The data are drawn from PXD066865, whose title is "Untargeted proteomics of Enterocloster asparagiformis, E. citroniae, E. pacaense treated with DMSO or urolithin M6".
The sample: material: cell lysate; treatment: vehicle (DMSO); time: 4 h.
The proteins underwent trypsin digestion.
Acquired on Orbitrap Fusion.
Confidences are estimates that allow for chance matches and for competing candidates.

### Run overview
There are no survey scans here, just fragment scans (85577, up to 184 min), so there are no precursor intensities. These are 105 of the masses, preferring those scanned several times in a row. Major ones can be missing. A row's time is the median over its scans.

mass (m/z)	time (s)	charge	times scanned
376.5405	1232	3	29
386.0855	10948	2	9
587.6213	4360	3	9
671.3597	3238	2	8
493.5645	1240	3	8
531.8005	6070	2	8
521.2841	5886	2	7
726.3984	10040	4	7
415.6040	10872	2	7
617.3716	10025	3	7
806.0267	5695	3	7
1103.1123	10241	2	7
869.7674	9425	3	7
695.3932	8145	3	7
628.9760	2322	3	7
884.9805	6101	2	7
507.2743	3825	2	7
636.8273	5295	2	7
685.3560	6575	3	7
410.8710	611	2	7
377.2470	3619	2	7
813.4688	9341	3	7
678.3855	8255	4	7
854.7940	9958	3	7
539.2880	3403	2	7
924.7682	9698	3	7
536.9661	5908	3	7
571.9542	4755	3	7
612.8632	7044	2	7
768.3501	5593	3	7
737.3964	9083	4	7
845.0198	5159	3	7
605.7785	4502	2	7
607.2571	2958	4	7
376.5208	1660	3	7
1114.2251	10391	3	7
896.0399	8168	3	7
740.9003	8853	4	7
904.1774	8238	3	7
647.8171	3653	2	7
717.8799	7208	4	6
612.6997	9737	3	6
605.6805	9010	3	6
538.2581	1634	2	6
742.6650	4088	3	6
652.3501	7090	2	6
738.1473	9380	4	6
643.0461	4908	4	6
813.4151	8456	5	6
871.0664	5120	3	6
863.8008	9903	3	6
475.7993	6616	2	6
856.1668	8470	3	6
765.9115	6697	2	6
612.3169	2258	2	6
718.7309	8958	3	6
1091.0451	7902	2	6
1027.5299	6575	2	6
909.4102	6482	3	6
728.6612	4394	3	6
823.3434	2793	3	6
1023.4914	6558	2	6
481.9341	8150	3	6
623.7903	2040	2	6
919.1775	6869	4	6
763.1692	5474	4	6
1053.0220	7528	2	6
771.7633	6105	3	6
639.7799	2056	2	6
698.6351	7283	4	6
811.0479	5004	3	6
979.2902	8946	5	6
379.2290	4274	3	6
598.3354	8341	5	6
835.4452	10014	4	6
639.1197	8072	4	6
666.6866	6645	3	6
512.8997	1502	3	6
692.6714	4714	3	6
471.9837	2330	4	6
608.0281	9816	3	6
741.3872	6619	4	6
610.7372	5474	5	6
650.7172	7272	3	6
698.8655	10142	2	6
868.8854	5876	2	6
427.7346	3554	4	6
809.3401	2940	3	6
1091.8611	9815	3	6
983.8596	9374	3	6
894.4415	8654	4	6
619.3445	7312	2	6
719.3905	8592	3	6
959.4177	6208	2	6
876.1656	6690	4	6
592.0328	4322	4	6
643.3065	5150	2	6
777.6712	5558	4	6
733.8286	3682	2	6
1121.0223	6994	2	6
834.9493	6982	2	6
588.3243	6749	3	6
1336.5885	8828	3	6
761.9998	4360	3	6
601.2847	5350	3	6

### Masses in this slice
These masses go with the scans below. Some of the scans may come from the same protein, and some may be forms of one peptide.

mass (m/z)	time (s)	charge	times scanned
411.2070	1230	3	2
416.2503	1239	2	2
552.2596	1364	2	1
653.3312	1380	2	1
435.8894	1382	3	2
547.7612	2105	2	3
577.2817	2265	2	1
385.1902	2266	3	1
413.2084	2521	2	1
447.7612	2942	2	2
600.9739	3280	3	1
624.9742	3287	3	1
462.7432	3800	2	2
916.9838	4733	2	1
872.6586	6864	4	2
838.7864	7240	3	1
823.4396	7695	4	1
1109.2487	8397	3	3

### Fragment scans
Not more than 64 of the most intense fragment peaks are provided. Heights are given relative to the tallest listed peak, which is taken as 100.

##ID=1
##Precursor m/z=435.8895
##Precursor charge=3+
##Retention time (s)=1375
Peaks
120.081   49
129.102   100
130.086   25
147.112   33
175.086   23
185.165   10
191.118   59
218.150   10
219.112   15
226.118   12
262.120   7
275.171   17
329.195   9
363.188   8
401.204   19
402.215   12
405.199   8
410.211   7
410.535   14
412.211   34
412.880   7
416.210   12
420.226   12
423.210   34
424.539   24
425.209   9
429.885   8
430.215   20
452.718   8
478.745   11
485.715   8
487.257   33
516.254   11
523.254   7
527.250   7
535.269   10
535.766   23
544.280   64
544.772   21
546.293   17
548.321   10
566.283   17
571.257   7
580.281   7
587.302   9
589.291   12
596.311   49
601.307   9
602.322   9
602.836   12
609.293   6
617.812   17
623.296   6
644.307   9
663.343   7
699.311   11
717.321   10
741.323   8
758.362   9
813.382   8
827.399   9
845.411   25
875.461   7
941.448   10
Suggested sequence: AFNKSDRPDGAK (secure)
From: Small ribosomal subunit protein bS18 (rpsR, C0CTZ6, [Clostridium] asparagiforme)
Peak identities: 120.081 (imm. F) | 129.102 (y1-18) | 130.086 (y1-17) | 147.112 (y1) | 191.118 (a2) | 218.150 (y2) | 219.112 (b2) | 262.120 (internal-FN) | 275.171 (y3) | 363.188 (y10(3+)) | 401.204 (b7-18(2+)) | 410.211 (b7(2+)) | 412.211 (y11(3+)) | 423.210 (y8(2+)) | 429.885 (parent-18(3+)) | 430.215 (parent-17(3+)) | 478.745 (y9-17(2+)) | 487.257 (y5) | 516.254 (b9(2+)) | 535.269 (y10-18(2+)) | 535.766 (y10-17(2+)) | 544.280 (y10(2+)) | 580.281 (b11(2+)) | 609.293 (y11-17(2+)) | 617.812 (y11(2+)) | 827.399 (y8-18) | 845.411 (y8)

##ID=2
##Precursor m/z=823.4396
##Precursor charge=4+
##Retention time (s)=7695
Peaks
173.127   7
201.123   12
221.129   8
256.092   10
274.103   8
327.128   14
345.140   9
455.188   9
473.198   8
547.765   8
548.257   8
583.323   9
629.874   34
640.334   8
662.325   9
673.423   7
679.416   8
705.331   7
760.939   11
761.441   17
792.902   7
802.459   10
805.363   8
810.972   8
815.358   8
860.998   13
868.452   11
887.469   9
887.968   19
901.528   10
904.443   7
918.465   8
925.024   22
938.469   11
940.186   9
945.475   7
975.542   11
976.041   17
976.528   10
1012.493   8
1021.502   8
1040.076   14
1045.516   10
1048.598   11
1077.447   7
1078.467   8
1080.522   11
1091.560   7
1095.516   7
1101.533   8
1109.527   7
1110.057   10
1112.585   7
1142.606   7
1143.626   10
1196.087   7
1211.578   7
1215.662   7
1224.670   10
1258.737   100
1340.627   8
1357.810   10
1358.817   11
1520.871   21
Suggested sequence: GDTAQGANKPATVETGATVYVPLFVEIGDKIK at M+1 (probable)
From: Elongation factor P (efp, A0ABV1DBD1, Enterocloster hominis)
Peak identities: 173.127 (internal-TV-28) | 201.123 (internal-TV) | 256.092 (b3-18) | 274.103 (b3) | 327.128 (b4-18) | 345.140 (b4) | 455.188 (b5-18) | 473.198 (b5) | 547.765 (b12-18(2+)) | 548.257 (b12-17(2+)) | 629.874 (y11(2+)) | 673.423 (y6) | 679.416 (y12(2+)) | 760.939 (y13(2+)) | 761.441 (y13(2+)+i) | 802.459 (y7) | 860.998 (y15(2+)) | 901.528 (y8) | 925.024 (y17(2+)) | 975.542 (y18(2+)) | 976.041 (y18(2+)+i) | 1040.076 (y19(2+)) | 1048.598 (y9) | 1095.516 (b12-17) | 1215.662 (y23-17(2+)) | 1258.737 (y11) | 1340.627 (b14) | 1357.810 (y12) | 1358.817 (y12+i) | 1520.871 (y13)

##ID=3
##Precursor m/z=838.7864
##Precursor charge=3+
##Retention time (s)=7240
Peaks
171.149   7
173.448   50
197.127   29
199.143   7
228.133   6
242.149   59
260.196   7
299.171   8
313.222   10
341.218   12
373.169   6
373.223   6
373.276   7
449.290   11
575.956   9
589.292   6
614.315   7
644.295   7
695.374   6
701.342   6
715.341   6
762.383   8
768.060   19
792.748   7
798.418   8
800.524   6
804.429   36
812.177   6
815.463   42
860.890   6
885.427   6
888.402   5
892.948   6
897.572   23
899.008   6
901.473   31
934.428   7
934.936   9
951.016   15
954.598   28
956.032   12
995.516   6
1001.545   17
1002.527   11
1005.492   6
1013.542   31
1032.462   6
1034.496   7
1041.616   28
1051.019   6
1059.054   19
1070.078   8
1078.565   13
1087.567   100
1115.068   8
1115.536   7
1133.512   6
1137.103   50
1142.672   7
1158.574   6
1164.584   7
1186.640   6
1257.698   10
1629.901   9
Suggested sequence: AAVVGDTVGDPFKDTSGPSINILIK (secure)
From: Putative K(+)-stimulated pyrophosphate-energized sodium pump (hppA, A0AA41K7M9, Enterocloster citroniae)
Peak identities: 171.149 (internal-VV-28) | 199.143 (internal-VV) | 228.133 (internal-IN) | 242.149 (b3) | 260.196 (y2) | 313.222 (a4) | 341.218 (b4) | 373.169 (internal-VGDT) | 373.223 (internal-PFK) | 373.276 (y3) | 449.290 (y8(2+)) | 589.292 (internal-PFKDT) | 614.315 (b7) | 695.374 (b8-18) | 800.524 (y7) | 815.463 (y15(2+)) | 885.427 (b10) | 897.572 (y8) | 901.473 (y17(2+)) | 951.016 (y18(2+)) | 954.598 (y9) | 1001.545 (y19(2+)) | 1041.616 (y10) | 1059.054 (y20(2+)) | 1078.565 (y21-18(2+)) | 1087.567 (y21(2+)) | 1137.103 (y22(2+)) | 1142.672 (y11) | 1186.640 (y23(2+)) | 1257.698 (y12) | 1629.901 (y15)

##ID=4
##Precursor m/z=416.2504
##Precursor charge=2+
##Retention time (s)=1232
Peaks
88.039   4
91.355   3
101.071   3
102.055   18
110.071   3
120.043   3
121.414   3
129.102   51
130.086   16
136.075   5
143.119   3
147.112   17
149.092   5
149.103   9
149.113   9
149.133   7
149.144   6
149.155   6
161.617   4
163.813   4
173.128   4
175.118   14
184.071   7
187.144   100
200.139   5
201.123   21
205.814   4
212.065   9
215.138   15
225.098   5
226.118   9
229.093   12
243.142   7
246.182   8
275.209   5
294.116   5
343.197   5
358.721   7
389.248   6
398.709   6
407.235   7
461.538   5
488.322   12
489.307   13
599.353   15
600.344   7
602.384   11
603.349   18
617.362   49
Suggested sequence: TIEVNKK (probable)
From: Indolepyruvate ferredoxin oxidoreductase, beta subunit (iorB, C0D723, [Clostridium] asparagiforme)
Peak identities: 102.055 (imm. E) | 129.102 (y1-18) | 130.086 (y1-17) | 147.112 (y1) | 187.144 (a2) | 215.138 (b2) | 275.209 (y2) | 343.197 (b6(2+)) | 389.248 (y3) | 488.322 (y4) | 599.353 (y5-18) | 617.362 (y5)

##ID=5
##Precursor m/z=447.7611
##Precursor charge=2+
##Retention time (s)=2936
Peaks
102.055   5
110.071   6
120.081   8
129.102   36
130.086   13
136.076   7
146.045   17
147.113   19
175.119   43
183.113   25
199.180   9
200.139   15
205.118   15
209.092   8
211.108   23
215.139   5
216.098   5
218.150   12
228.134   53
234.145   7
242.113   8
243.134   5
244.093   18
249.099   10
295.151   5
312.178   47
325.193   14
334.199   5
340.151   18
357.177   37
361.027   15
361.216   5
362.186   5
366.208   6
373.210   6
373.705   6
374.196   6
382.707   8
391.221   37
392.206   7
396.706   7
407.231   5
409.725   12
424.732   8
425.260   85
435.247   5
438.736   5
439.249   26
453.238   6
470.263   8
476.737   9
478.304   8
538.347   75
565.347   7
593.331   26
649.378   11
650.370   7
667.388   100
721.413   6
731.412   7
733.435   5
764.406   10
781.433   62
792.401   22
Suggested sequence: LNELLHR (secure)
From: DUF4366 domain-containing protein (CLOSTASPAR_02378, C0CZF1, [Clostridium] asparagiforme)
Peak identities: 102.055 (imm. E) | 110.071 (imm. H) | 175.119 (y1) | 200.139 (a2) | 211.108 (b2-17) | 215.139 (internal-EL-28) | 216.098 (internal-NE-28) | 228.134 (b2) | 243.134 (internal-EL) | 244.093 (internal-NE) | 295.151 (y2-17) | 312.178 (y2) | 325.193 (y5-18(2+)) | 334.199 (y5(2+)) | 340.151 (b3-17) | 357.177 (b3) | 382.707 (y6-17(2+)) | 391.221 (y6(2+)) | 425.260 (y3) | 439.249 (parent-17(2+)) | 453.238 (b4-17) | 470.263 (b4) | 538.347 (y4) | 649.378 (y5-18) | 667.388 (y5) | 764.406 (y6-17) | 781.433 (y6)

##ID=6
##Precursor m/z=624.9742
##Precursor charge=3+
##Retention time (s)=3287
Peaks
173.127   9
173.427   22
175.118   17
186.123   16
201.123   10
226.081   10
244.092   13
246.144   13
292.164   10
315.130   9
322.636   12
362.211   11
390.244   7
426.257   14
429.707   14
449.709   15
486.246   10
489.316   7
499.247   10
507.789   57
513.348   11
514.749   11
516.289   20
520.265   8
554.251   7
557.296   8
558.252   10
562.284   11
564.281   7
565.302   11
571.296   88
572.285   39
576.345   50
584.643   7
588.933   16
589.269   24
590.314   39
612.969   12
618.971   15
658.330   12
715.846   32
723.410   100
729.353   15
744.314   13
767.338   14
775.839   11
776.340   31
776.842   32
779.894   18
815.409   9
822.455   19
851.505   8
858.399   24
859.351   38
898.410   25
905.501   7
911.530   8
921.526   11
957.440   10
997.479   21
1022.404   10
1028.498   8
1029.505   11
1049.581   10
Suggested sequence: not identified

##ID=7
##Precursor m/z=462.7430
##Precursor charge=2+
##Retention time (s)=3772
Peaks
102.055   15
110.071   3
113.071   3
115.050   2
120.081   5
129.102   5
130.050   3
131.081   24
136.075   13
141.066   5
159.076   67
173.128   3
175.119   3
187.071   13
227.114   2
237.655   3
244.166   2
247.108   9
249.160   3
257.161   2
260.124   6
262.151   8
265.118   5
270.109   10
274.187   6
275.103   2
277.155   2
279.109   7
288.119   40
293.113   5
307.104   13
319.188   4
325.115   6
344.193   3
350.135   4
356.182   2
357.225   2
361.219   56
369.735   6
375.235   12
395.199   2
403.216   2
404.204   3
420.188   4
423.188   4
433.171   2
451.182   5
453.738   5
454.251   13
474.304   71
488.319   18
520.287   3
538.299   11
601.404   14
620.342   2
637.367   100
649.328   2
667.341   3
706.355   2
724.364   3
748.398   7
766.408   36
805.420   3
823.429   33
Suggested sequence: TGEYLSRV (secure)
From: Elongation factor P (efp, A0ABV1DBD1, Enterocloster hominis)
Peak identities: 102.055 (imm. E) | 131.081 (a2) | 136.075 (imm. Y) | 141.066 (b2-18) | 159.076 (b2) | 187.071 (internal-GE) | 237.655 (y4(2+)) | 249.160 (internal-YL-28) | 257.161 (y2-17) | 260.124 (a3) | 265.118 (internal-EY-28) | 270.109 (b3-18) | 274.187 (y2) | 275.103 (internal-EY-18) | 277.155 (internal-YL) | 288.119 (b3) | 293.113 (internal-EY) | 319.188 (y5(2+)) | 344.193 (y3-17) | 350.135 (internal-GEY) | 357.225 (internal-LSR) | 361.219 (y3) | 395.199 (b7-18(2+)) | 403.216 (y7-18(2+)) | 404.204 (b7(2+)) | 423.188 (a4) | 433.171 (b4-18) | 451.182 (b4) | 453.738 (parent-18(2+)) | 474.304 (y4) | 520.287 (internal-YLSR) | 620.342 (y5-17) | 637.367 (y5) | 748.398 (y6-18) | 766.408 (y6) | 805.420 (y7-18) | 823.429 (y7)

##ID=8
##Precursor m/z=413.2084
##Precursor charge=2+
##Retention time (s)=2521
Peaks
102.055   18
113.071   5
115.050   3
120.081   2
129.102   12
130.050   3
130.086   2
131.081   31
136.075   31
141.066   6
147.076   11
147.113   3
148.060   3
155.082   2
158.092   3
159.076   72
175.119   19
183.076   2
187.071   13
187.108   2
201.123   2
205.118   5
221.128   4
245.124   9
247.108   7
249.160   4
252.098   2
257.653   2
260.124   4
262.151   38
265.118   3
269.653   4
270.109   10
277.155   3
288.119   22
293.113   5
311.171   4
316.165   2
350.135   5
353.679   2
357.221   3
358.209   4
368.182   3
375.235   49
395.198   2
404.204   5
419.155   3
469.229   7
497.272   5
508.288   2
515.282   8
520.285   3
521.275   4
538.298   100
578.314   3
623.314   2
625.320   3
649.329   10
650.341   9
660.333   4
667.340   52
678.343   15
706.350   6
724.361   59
Relative to scan 7, this peptide measures about 99.07 Da lighter. Recurring here: scan 7's b2 and b3. Shifted by that mass, divided by the ion's charge: that scan's y2 to 175.119 (y1 here), y3 to 262.151 (y2 here), y4 to 375.235 (y3 here), y5 to 538.298 (y4 here), y5(2+) to 269.653 (y4(2+) here).
Suggested sequence: TGEYLSR (secure)
From: Elongation factor P (efp, A0ABV1DBD1, Enterocloster hominis)
Peak identities: 102.055 (imm. E) | 131.081 (a2) | 136.075 (imm. Y) | 141.066 (b2-18) | 158.092 (y1-17) | 159.076 (b2) | 175.119 (y1) | 187.071 (internal-GE) | 201.123 (internal-LS) | 245.124 (y2-17) | 249.160 (internal-YL-28) | 260.124 (a3) | 262.151 (y2) | 265.118 (internal-EY-28) | 269.653 (y4(2+)) | 270.109 (b3-18) | 277.155 (internal-YL) | 288.119 (b3) | 293.113 (internal-EY) | 350.135 (internal-GEY) | 353.679 (y6-18(2+)) | 357.221 (y3-18) | 358.209 (y3-17) | 375.235 (y3) | 404.204 (parent-18(2+)) | 520.285 (y4-18) | 521.275 (y4-17) | 538.298 (y4) | 649.329 (y5-18) | 667.340 (y5) | 706.350 (y6-18) | 724.361 (y6)

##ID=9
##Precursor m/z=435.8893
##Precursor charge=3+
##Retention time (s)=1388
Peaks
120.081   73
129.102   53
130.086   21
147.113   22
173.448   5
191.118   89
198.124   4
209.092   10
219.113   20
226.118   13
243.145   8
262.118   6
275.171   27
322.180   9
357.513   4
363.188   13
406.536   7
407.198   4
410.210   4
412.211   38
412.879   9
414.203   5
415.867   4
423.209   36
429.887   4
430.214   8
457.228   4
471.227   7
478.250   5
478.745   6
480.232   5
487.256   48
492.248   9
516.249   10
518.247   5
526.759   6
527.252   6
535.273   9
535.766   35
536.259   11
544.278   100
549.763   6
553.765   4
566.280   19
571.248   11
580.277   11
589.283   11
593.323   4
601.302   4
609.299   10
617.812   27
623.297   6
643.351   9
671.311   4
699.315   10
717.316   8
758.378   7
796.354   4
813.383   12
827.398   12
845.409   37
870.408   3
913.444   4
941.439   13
The same precursor as scan 1 and at about the same time. The peaks in common include scan 1's y3, y5, y8, y8(2+), y10(2+), y10(3+), y11(2+) and y11(3+).
Suggested sequence: AFNKSDRPDGAK (secure)
From: Small ribosomal subunit protein bS18 (rpsR, C0CTZ6, [Clostridium] asparagiforme)
Peak identities: 120.081 (imm. F) | 129.102 (y1-18) | 130.086 (y1-17) | 147.113 (y1) | 191.118 (a2) | 219.113 (b2) | 243.145 (internal-NK) | 262.118 (internal-FN) | 275.171 (y3) | 322.180 (y6(2+)) | 363.188 (y10(3+)) | 410.210 (b7(2+)) | 412.211 (y11(3+)) | 414.203 (y8-18(2+)) | 423.209 (y8(2+)) | 429.887 (parent-18(3+)) | 430.214 (parent-17(3+)) | 478.250 (y9-18(2+)) | 478.745 (y9-17(2+)) | 487.256 (y5) | 516.249 (b9(2+)) | 535.273 (y10-18(2+)) | 535.766 (y10-17(2+)) | 544.278 (y10(2+)) | 580.277 (b11(2+)) | 609.299 (y11-17(2+)) | 617.812 (y11(2+)) | 643.351 (y6) | 758.378 (y7) | 827.398 (y8-18) | 845.409 (y8)

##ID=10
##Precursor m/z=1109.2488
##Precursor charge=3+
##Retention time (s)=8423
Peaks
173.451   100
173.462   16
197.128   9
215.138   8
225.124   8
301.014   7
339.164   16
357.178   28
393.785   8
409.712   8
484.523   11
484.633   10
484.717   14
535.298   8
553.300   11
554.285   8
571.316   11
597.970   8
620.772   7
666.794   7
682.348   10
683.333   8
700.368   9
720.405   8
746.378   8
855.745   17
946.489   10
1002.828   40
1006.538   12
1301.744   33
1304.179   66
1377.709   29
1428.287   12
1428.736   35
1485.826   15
Suggested sequence: unknown

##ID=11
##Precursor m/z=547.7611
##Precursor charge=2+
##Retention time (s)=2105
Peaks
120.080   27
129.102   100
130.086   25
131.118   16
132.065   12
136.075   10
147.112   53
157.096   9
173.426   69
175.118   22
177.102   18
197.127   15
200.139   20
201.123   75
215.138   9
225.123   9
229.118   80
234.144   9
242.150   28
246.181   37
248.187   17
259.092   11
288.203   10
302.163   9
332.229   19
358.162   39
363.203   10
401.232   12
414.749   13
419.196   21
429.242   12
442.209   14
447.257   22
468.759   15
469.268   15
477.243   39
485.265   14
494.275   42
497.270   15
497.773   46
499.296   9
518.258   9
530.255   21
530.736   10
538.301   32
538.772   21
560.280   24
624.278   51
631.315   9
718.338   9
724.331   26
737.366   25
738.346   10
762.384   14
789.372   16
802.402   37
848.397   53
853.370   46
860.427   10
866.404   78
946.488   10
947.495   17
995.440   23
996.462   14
Suggested sequence: VEEIM[Oxidation]NSTR (secure)
From: DUF4366 domain-containing protein (CLOSTASPAR_02378, C0CZF1, [Clostridium] asparagiforme)
Peak identities: 175.118 (y1) | 201.123 (a2) | 229.118 (b2) | 358.162 (b3) | 363.203 (y3) | 477.243 (y4) | 560.280 (y5-64) | 624.278 (y5) | 737.366 (y6) | 802.402 (y7-64) | 848.397 (y7-18) | 866.404 (y7) | 995.440 (y8)

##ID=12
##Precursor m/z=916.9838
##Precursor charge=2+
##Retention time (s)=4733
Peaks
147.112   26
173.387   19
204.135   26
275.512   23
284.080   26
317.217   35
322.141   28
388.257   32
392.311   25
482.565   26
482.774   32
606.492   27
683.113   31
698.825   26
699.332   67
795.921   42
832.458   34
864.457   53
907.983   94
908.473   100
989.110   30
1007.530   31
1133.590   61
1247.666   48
Suggested sequence: EITDKLDSVGNTTAAIGK (probable)
From: Putative K(+)-stimulated pyrophosphate-energized sodium pump (hppA, A0AA41K7M9, Enterocloster citroniae)
Peak identities: 147.112 (y1) | 204.135 (y2) | 317.217 (y3) | 388.257 (y4) | 795.921 (y16(2+)) | 832.458 (y9) | 907.983 (parent-18(2+)) | 908.473 (parent-17(2+)) | 1133.590 (y12)

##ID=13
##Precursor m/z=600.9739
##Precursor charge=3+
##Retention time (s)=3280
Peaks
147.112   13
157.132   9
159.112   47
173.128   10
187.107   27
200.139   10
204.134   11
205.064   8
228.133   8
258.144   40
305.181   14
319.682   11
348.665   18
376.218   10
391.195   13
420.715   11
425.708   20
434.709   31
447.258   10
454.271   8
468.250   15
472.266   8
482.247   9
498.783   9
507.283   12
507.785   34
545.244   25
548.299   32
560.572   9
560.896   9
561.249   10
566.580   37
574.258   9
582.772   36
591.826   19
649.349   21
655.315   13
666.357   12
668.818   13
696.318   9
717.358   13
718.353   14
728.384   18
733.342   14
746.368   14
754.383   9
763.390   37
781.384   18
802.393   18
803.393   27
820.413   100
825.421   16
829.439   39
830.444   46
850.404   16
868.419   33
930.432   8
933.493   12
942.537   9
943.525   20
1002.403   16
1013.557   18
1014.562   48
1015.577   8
Suggested sequence: HKTDALDSLGNTTAATGK (secure)
From: a variant or close relative of Putative K(+)-stimulated pyrophosphate-energized sodium pump (hppA, A0AA41K7M9, Enterocloster citroniae)
Peak identities: 147.112 (y1) | 187.107 (y2-17) | 204.134 (y2) | 258.144 (internal-SLG) | 305.181 (y3) | 376.218 (y4) | 391.195 (b7(2+)) | 425.708 (b8-18(2+)) | 434.709 (b8(2+)) | 447.258 (y5) | 482.247 (b9-18(2+)) | 548.299 (y6) | 649.349 (y7) | 666.357 (b6) | 668.818 (b13-18(2+)) | 746.368 (y8-17) | 763.390 (y8) | 781.384 (b7) | 802.393 (y9-18) | 803.393 (y9-17) | 820.413 (y9) | 850.404 (b8-18) | 868.419 (b8) | 933.493 (y10)

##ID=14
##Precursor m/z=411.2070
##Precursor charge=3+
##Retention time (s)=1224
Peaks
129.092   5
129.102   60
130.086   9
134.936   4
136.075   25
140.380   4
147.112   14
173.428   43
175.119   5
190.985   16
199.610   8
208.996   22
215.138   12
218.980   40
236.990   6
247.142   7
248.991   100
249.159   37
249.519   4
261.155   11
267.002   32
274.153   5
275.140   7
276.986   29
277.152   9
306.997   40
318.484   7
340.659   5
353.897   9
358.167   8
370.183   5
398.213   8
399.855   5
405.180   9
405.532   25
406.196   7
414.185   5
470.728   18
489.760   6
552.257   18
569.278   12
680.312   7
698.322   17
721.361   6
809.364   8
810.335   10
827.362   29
Suggested sequence: KYIEEGNHGGK (secure)
From: Putative K(+)-stimulated pyrophosphate-energized sodium pump (hppA, A0AA41K7M9, Enterocloster citroniae)
Peak identities: 129.102 (y1-18) | 130.086 (y1-17) | 136.075 (imm. Y) | 147.112 (y1) | 199.610 (y4(2+)) | 261.155 (y3) | 274.153 (b2-18) | 275.140 (b2-17) | 340.659 (y7-18(2+)) | 398.213 (y4) | 405.180 (y8-18(2+)) | 405.532 (parent-17(3+)) | 406.196 (internal-YIE) | 414.185 (y8(2+)) | 470.728 (y9(2+)) | 552.257 (y10(2+)) | 569.278 (y6) | 680.312 (y7-18) | 698.322 (y7) | 810.335 (y8-17) | 827.362 (y8)

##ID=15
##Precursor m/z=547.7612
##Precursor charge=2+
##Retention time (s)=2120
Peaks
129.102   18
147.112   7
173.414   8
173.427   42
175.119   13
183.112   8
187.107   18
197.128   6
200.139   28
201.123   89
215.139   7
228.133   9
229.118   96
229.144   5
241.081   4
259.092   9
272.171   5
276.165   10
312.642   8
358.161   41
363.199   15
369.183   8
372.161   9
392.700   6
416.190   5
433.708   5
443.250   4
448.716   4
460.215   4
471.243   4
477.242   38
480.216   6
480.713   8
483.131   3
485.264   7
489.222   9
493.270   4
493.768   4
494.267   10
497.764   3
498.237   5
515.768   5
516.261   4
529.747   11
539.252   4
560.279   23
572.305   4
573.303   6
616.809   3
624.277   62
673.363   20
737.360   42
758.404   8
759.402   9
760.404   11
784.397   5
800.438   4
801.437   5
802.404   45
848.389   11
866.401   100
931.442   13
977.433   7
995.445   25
The same precursor as scan 11 and at about the same time. The peaks in common include scan 11's b3, y1, y3, y4, y5, y6, y7 and y8.
Suggested sequence: VEEIM[Oxidation]NSTR (secure)
From: DUF4366 domain-containing protein (CLOSTASPAR_02378, C0CZF1, [Clostridium] asparagiforme)
Peak identities: 175.119 (y1) | 201.123 (a2) | 229.118 (b2) | 241.081 (internal-EE-18) | 259.092 (internal-EE) | 276.165 (y2) | 312.642 (y5(2+)) | 358.161 (b3) | 363.199 (y3) | 369.183 (y6(2+)) | 433.708 (y7(2+)) | 443.250 (a4) | 460.215 (y4-17) | 471.243 (b4) | 477.242 (y4) | 489.222 (y8-18(2+)) | 539.252 (parent-17(2+)) | 560.279 (y5-64) | 624.277 (y5) | 673.363 (y6-64) | 737.360 (y6) | 802.404 (y7-64) | 848.389 (y7-18) | 866.401 (y7) | 931.442 (y8-64) | 977.433 (y8-18) | 995.445 (y8)

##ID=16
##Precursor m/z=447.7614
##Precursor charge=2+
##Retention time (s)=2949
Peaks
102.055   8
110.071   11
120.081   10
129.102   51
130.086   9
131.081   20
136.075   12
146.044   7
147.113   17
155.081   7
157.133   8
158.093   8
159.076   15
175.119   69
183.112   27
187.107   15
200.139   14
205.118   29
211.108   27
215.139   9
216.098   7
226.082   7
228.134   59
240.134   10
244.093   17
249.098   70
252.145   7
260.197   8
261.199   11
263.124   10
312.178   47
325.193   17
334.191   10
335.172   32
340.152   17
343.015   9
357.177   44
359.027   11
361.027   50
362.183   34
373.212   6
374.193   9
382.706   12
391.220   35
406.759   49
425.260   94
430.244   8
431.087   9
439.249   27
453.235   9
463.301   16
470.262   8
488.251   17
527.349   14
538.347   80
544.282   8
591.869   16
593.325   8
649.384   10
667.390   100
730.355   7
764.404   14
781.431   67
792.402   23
Same precursor as scan 5 and at about the same time. Recurring here: that scan's b4, y1, y2, y3, y4, y5, y6 and y6(2+).
Suggested sequence: LNELLHR (secure)
From: DUF4366 domain-containing protein (CLOSTASPAR_02378, C0CZF1, [Clostridium] asparagiforme)
Peak identities: 102.055 (imm. E) | 110.071 (imm. H) | 158.093 (y1-17) | 175.119 (y1) | 200.139 (a2) | 211.108 (b2-17) | 216.098 (internal-NE-28) | 226.082 (internal-NE-18) | 228.134 (b2) | 244.093 (internal-NE) | 312.178 (y2) | 325.193 (y5-18(2+)) | 340.152 (b3-17) | 357.177 (b3) | 382.706 (y6-17(2+)) | 391.220 (y6(2+)) | 425.260 (y3) | 439.249 (parent-17(2+)) | 453.235 (b4-17) | 470.262 (b4) | 538.347 (y4) | 649.384 (y5-18) | 667.390 (y5) | 764.404 (y6-17) | 781.431 (y6)

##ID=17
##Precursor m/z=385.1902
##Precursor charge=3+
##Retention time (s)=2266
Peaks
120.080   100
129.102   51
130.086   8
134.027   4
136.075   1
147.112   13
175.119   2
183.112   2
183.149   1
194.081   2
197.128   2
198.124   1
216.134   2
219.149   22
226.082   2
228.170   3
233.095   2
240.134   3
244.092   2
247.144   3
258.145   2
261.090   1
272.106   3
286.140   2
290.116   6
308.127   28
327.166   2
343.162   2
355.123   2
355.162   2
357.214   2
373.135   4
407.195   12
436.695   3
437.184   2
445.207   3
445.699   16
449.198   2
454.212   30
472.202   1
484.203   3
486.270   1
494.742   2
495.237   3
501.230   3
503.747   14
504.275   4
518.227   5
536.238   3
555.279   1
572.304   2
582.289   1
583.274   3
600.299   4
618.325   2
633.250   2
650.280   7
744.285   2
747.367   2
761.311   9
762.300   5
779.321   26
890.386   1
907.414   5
Suggested sequence: FVKENEVC[+58.0055]K (probable)
From: Elongation factor P (efp, A0ABV1DBD1, Enterocloster hominis)
Peak identities: 120.080 (imm. F) | 129.102 (y1-18) | 130.086 (y1-17) | 147.112 (y1) | 219.149 (a2) | 226.082 (internal-EN-18) | 228.170 (internal-VK) | 233.095 (internal-VC[+58.0055]-28) | 240.134 (internal-KE-18) | 244.092 (internal-EN) | 247.144 (b2) | 258.145 (internal-KE) | 261.090 (internal-VC[+58.0055]) | 290.116 (y2-18) | 308.127 (y2) | 343.162 (internal-NEV) | 355.123 (internal-ENE-18) | 357.214 (internal-VKE) | 373.135 (internal-ENE) | 407.195 (y3) | 445.207 (y7-18(2+)) | 445.699 (y7-17(2+)) | 454.212 (y7(2+)) | 472.202 (internal-ENEV) | 486.270 (b4-18) | 494.742 (y8-18(2+)) | 495.237 (y8-17(2+)) | 501.230 (internal-KENE) | 503.747 (y8(2+)) | 518.227 (y4-18) | 536.238 (y4) | 618.325 (b5) | 633.250 (y5-17) | 650.280 (y5) | 747.367 (b6) | 761.311 (y6-18) | 762.300 (y6-17) | 779.321 (y6) | 890.386 (y7-17) | 907.414 (y7)

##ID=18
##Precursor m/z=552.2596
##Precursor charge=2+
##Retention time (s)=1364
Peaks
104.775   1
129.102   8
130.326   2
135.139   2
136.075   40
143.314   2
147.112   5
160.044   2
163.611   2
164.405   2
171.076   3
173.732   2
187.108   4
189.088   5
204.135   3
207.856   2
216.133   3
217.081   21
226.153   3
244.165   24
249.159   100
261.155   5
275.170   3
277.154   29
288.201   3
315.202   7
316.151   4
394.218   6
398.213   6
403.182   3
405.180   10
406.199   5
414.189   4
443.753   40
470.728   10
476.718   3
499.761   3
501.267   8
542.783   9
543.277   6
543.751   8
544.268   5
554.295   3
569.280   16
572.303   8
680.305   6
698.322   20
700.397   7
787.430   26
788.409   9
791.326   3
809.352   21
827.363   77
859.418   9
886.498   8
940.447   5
Compared with scan 14, the neutral mass is about 128.09 Da lighter. The peaks in common include that scan's y1, y3, y4, y6, y7, y8, y8(2+) and y9(2+).
Suggested sequence: YIEEGNHGGK (secure)
From: Putative K(+)-stimulated pyrophosphate-energized sodium pump (hppA, A0AA41K7M9, Enterocloster citroniae)
Peak identities: 129.102 (y1-18) | 136.075 (imm. Y) | 147.112 (y1) | 187.108 (y2-17) | 204.135 (y2) | 249.159 (a2) | 261.155 (y3) | 277.154 (b2) | 398.213 (y4) | 405.180 (y8-18(2+)) | 406.199 (b3) | 414.189 (y8(2+)) | 470.728 (y9(2+)) | 543.751 (parent-17(2+)) | 569.280 (y6) | 680.305 (y7-18) | 698.322 (y7) | 809.352 (y8-18) | 827.363 (y8) | 940.447 (y9)
Likely also present: TDVSKQEAPK, charge 2, m/z 551.79; its peaks: 217.081 (b2) | 244.165 (y2) | 315.202 (y3) | 316.151 (b3) | 403.182 (b4) | 572.303 (y5) | 700.397 (y6) | 787.430 (y7) | 859.418 (b8) | 886.498 (y8)

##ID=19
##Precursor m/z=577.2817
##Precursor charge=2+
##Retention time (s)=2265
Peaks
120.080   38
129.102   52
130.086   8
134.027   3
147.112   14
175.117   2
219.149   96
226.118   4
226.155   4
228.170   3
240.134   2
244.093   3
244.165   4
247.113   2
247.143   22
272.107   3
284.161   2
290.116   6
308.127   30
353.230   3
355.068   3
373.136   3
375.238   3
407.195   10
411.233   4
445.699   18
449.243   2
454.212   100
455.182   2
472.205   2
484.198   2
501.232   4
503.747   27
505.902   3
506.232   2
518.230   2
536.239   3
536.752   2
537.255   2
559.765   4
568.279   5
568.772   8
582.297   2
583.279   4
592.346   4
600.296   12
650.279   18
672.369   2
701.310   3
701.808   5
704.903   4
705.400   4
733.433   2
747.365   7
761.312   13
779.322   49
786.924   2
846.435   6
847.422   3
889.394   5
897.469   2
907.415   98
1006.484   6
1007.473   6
Same neutral mass as scan 17, in a different charge state and at about the same time. The peaks in common include that scan's y2, y3, y4, y5, y6, y7, y7(2+) and y8(2+).
Suggested sequence: FVKENEVC[+58.0055]K (probable)
From: Elongation factor P (efp, A0ABV1DBD1, Enterocloster hominis)
Peak identities: 120.080 (imm. F) | 129.102 (y1-18) | 130.086 (y1-17) | 147.112 (y1) | 219.149 (a2) | 228.170 (internal-VK) | 244.093 (internal-EN) | 247.143 (b2) | 290.116 (y2-18) | 308.127 (y2) | 373.136 (internal-ENE) | 375.238 (b3) | 407.195 (y3) | 445.699 (y7-17(2+)) | 454.212 (y7(2+)) | 472.205 (internal-ENEV) | 501.232 (internal-KENE) | 503.747 (y8(2+)) | 518.230 (y4-18) | 536.239 (y4) | 568.279 (parent-18(2+)) | 568.772 (parent-17(2+)) | 650.279 (y5) | 747.365 (b6) | 761.312 (y6-18) | 779.322 (y6) | 846.435 (b7) | 907.415 (y7) | 1006.484 (y8)

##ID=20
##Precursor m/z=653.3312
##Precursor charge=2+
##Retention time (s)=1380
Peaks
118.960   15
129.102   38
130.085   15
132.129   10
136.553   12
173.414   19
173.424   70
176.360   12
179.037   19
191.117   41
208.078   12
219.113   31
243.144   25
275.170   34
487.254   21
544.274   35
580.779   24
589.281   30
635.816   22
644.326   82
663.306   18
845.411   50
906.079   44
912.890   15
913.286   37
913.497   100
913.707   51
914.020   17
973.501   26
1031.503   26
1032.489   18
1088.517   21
Same neutral mass as scan 1, in a different charge state and at about the same time. Shared peaks include scan 1's b2, y3, y5, y8 and y10(2+).
Suggested sequence: AFNKSDRPDGAK (secure)
From: Small ribosomal subunit protein bS18 (rpsR, C0CTZ6, [Clostridium] asparagiforme)
Peak identities: 129.102 (y1-18) | 130.085 (y1-17) | 191.117 (a2) | 219.113 (b2) | 243.144 (internal-NK) | 275.170 (y3) | 487.254 (y5) | 544.274 (y10(2+)) | 644.326 (parent-18(2+)) | 663.306 (b6) | 845.411 (y8) | 973.501 (y9) | 1031.503 (b9) | 1088.517 (b10)

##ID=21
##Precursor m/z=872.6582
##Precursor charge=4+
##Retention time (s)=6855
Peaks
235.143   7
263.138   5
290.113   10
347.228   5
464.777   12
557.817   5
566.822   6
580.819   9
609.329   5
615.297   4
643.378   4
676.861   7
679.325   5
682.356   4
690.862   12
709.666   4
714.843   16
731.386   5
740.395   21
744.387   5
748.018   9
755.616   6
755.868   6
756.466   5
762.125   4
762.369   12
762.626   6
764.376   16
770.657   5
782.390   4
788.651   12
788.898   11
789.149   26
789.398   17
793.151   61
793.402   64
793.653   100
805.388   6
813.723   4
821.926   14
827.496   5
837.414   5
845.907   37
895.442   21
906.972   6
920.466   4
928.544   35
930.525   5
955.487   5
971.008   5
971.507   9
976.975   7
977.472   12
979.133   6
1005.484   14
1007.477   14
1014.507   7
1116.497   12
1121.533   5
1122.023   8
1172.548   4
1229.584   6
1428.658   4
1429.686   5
Suggested sequence: no peptide assigned

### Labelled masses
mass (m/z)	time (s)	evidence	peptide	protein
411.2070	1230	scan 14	KYIEEGNHGGK	hppA
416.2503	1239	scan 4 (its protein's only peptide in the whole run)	TIEVNKK	iorB (rests on one peptide)
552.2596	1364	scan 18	YIEEGNHGGK	hppA
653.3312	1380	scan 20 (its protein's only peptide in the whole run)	AFNKSDRPDGAK	rpsR (rests on one peptide)
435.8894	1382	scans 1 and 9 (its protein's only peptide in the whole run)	AFNKSDRPDGAK	rpsR (rests on one peptide)
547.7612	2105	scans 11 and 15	VEEIM[Oxidation]NSTR	DUF4366 domain-containing protein (C0CZF1)
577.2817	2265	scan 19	FVKENEVC[+58.0055]K	efp
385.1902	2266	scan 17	FVKENEVC[+58.0055]K	efp
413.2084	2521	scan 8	TGEYLSR	efp
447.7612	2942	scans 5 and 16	LNELLHR	DUF4366 domain-containing protein (C0CZF1)
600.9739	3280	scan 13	HKTDALDSLGNTTAATGK	a variant or close relative of hppA
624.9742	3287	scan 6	not assigned	-
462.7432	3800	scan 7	TGEYLSRV	efp
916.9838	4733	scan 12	EITDKLDSVGNTTAAIGK	hppA
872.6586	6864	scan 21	not assigned	-
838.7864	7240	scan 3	AAVVGDTVGDPFKDTSGPSINILIK	hppA
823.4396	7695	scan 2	GDTAQGANKPATVETGATVYVPLFVEIGDKIK at M+1	efp
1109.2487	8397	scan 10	not assigned	-

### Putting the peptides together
- Scans 2, 7, 8, 17 and 19: 4 peptides of Elongation factor P (efp, A0ABV1DBD1, Enterocloster hominis). These scans cover residues 104-112, 142-173 and 178-185 of its 185 residues.
- Scans 3, 12, 13, 14 and 18: 5 peptides of Putative K(+)-stimulated pyrophosphate-energized sodium pump (hppA, A0AA41K7M9, Enterocloster citroniae) or of its close relatives.
- Scans 5, 11, 15 and 16: 2 peptides of DUF4366 domain-containing protein (CLOSTASPAR_02378, C0CZF1, [Clostridium] asparagiforme). These scans cover residues 20-35 of its 106 residues.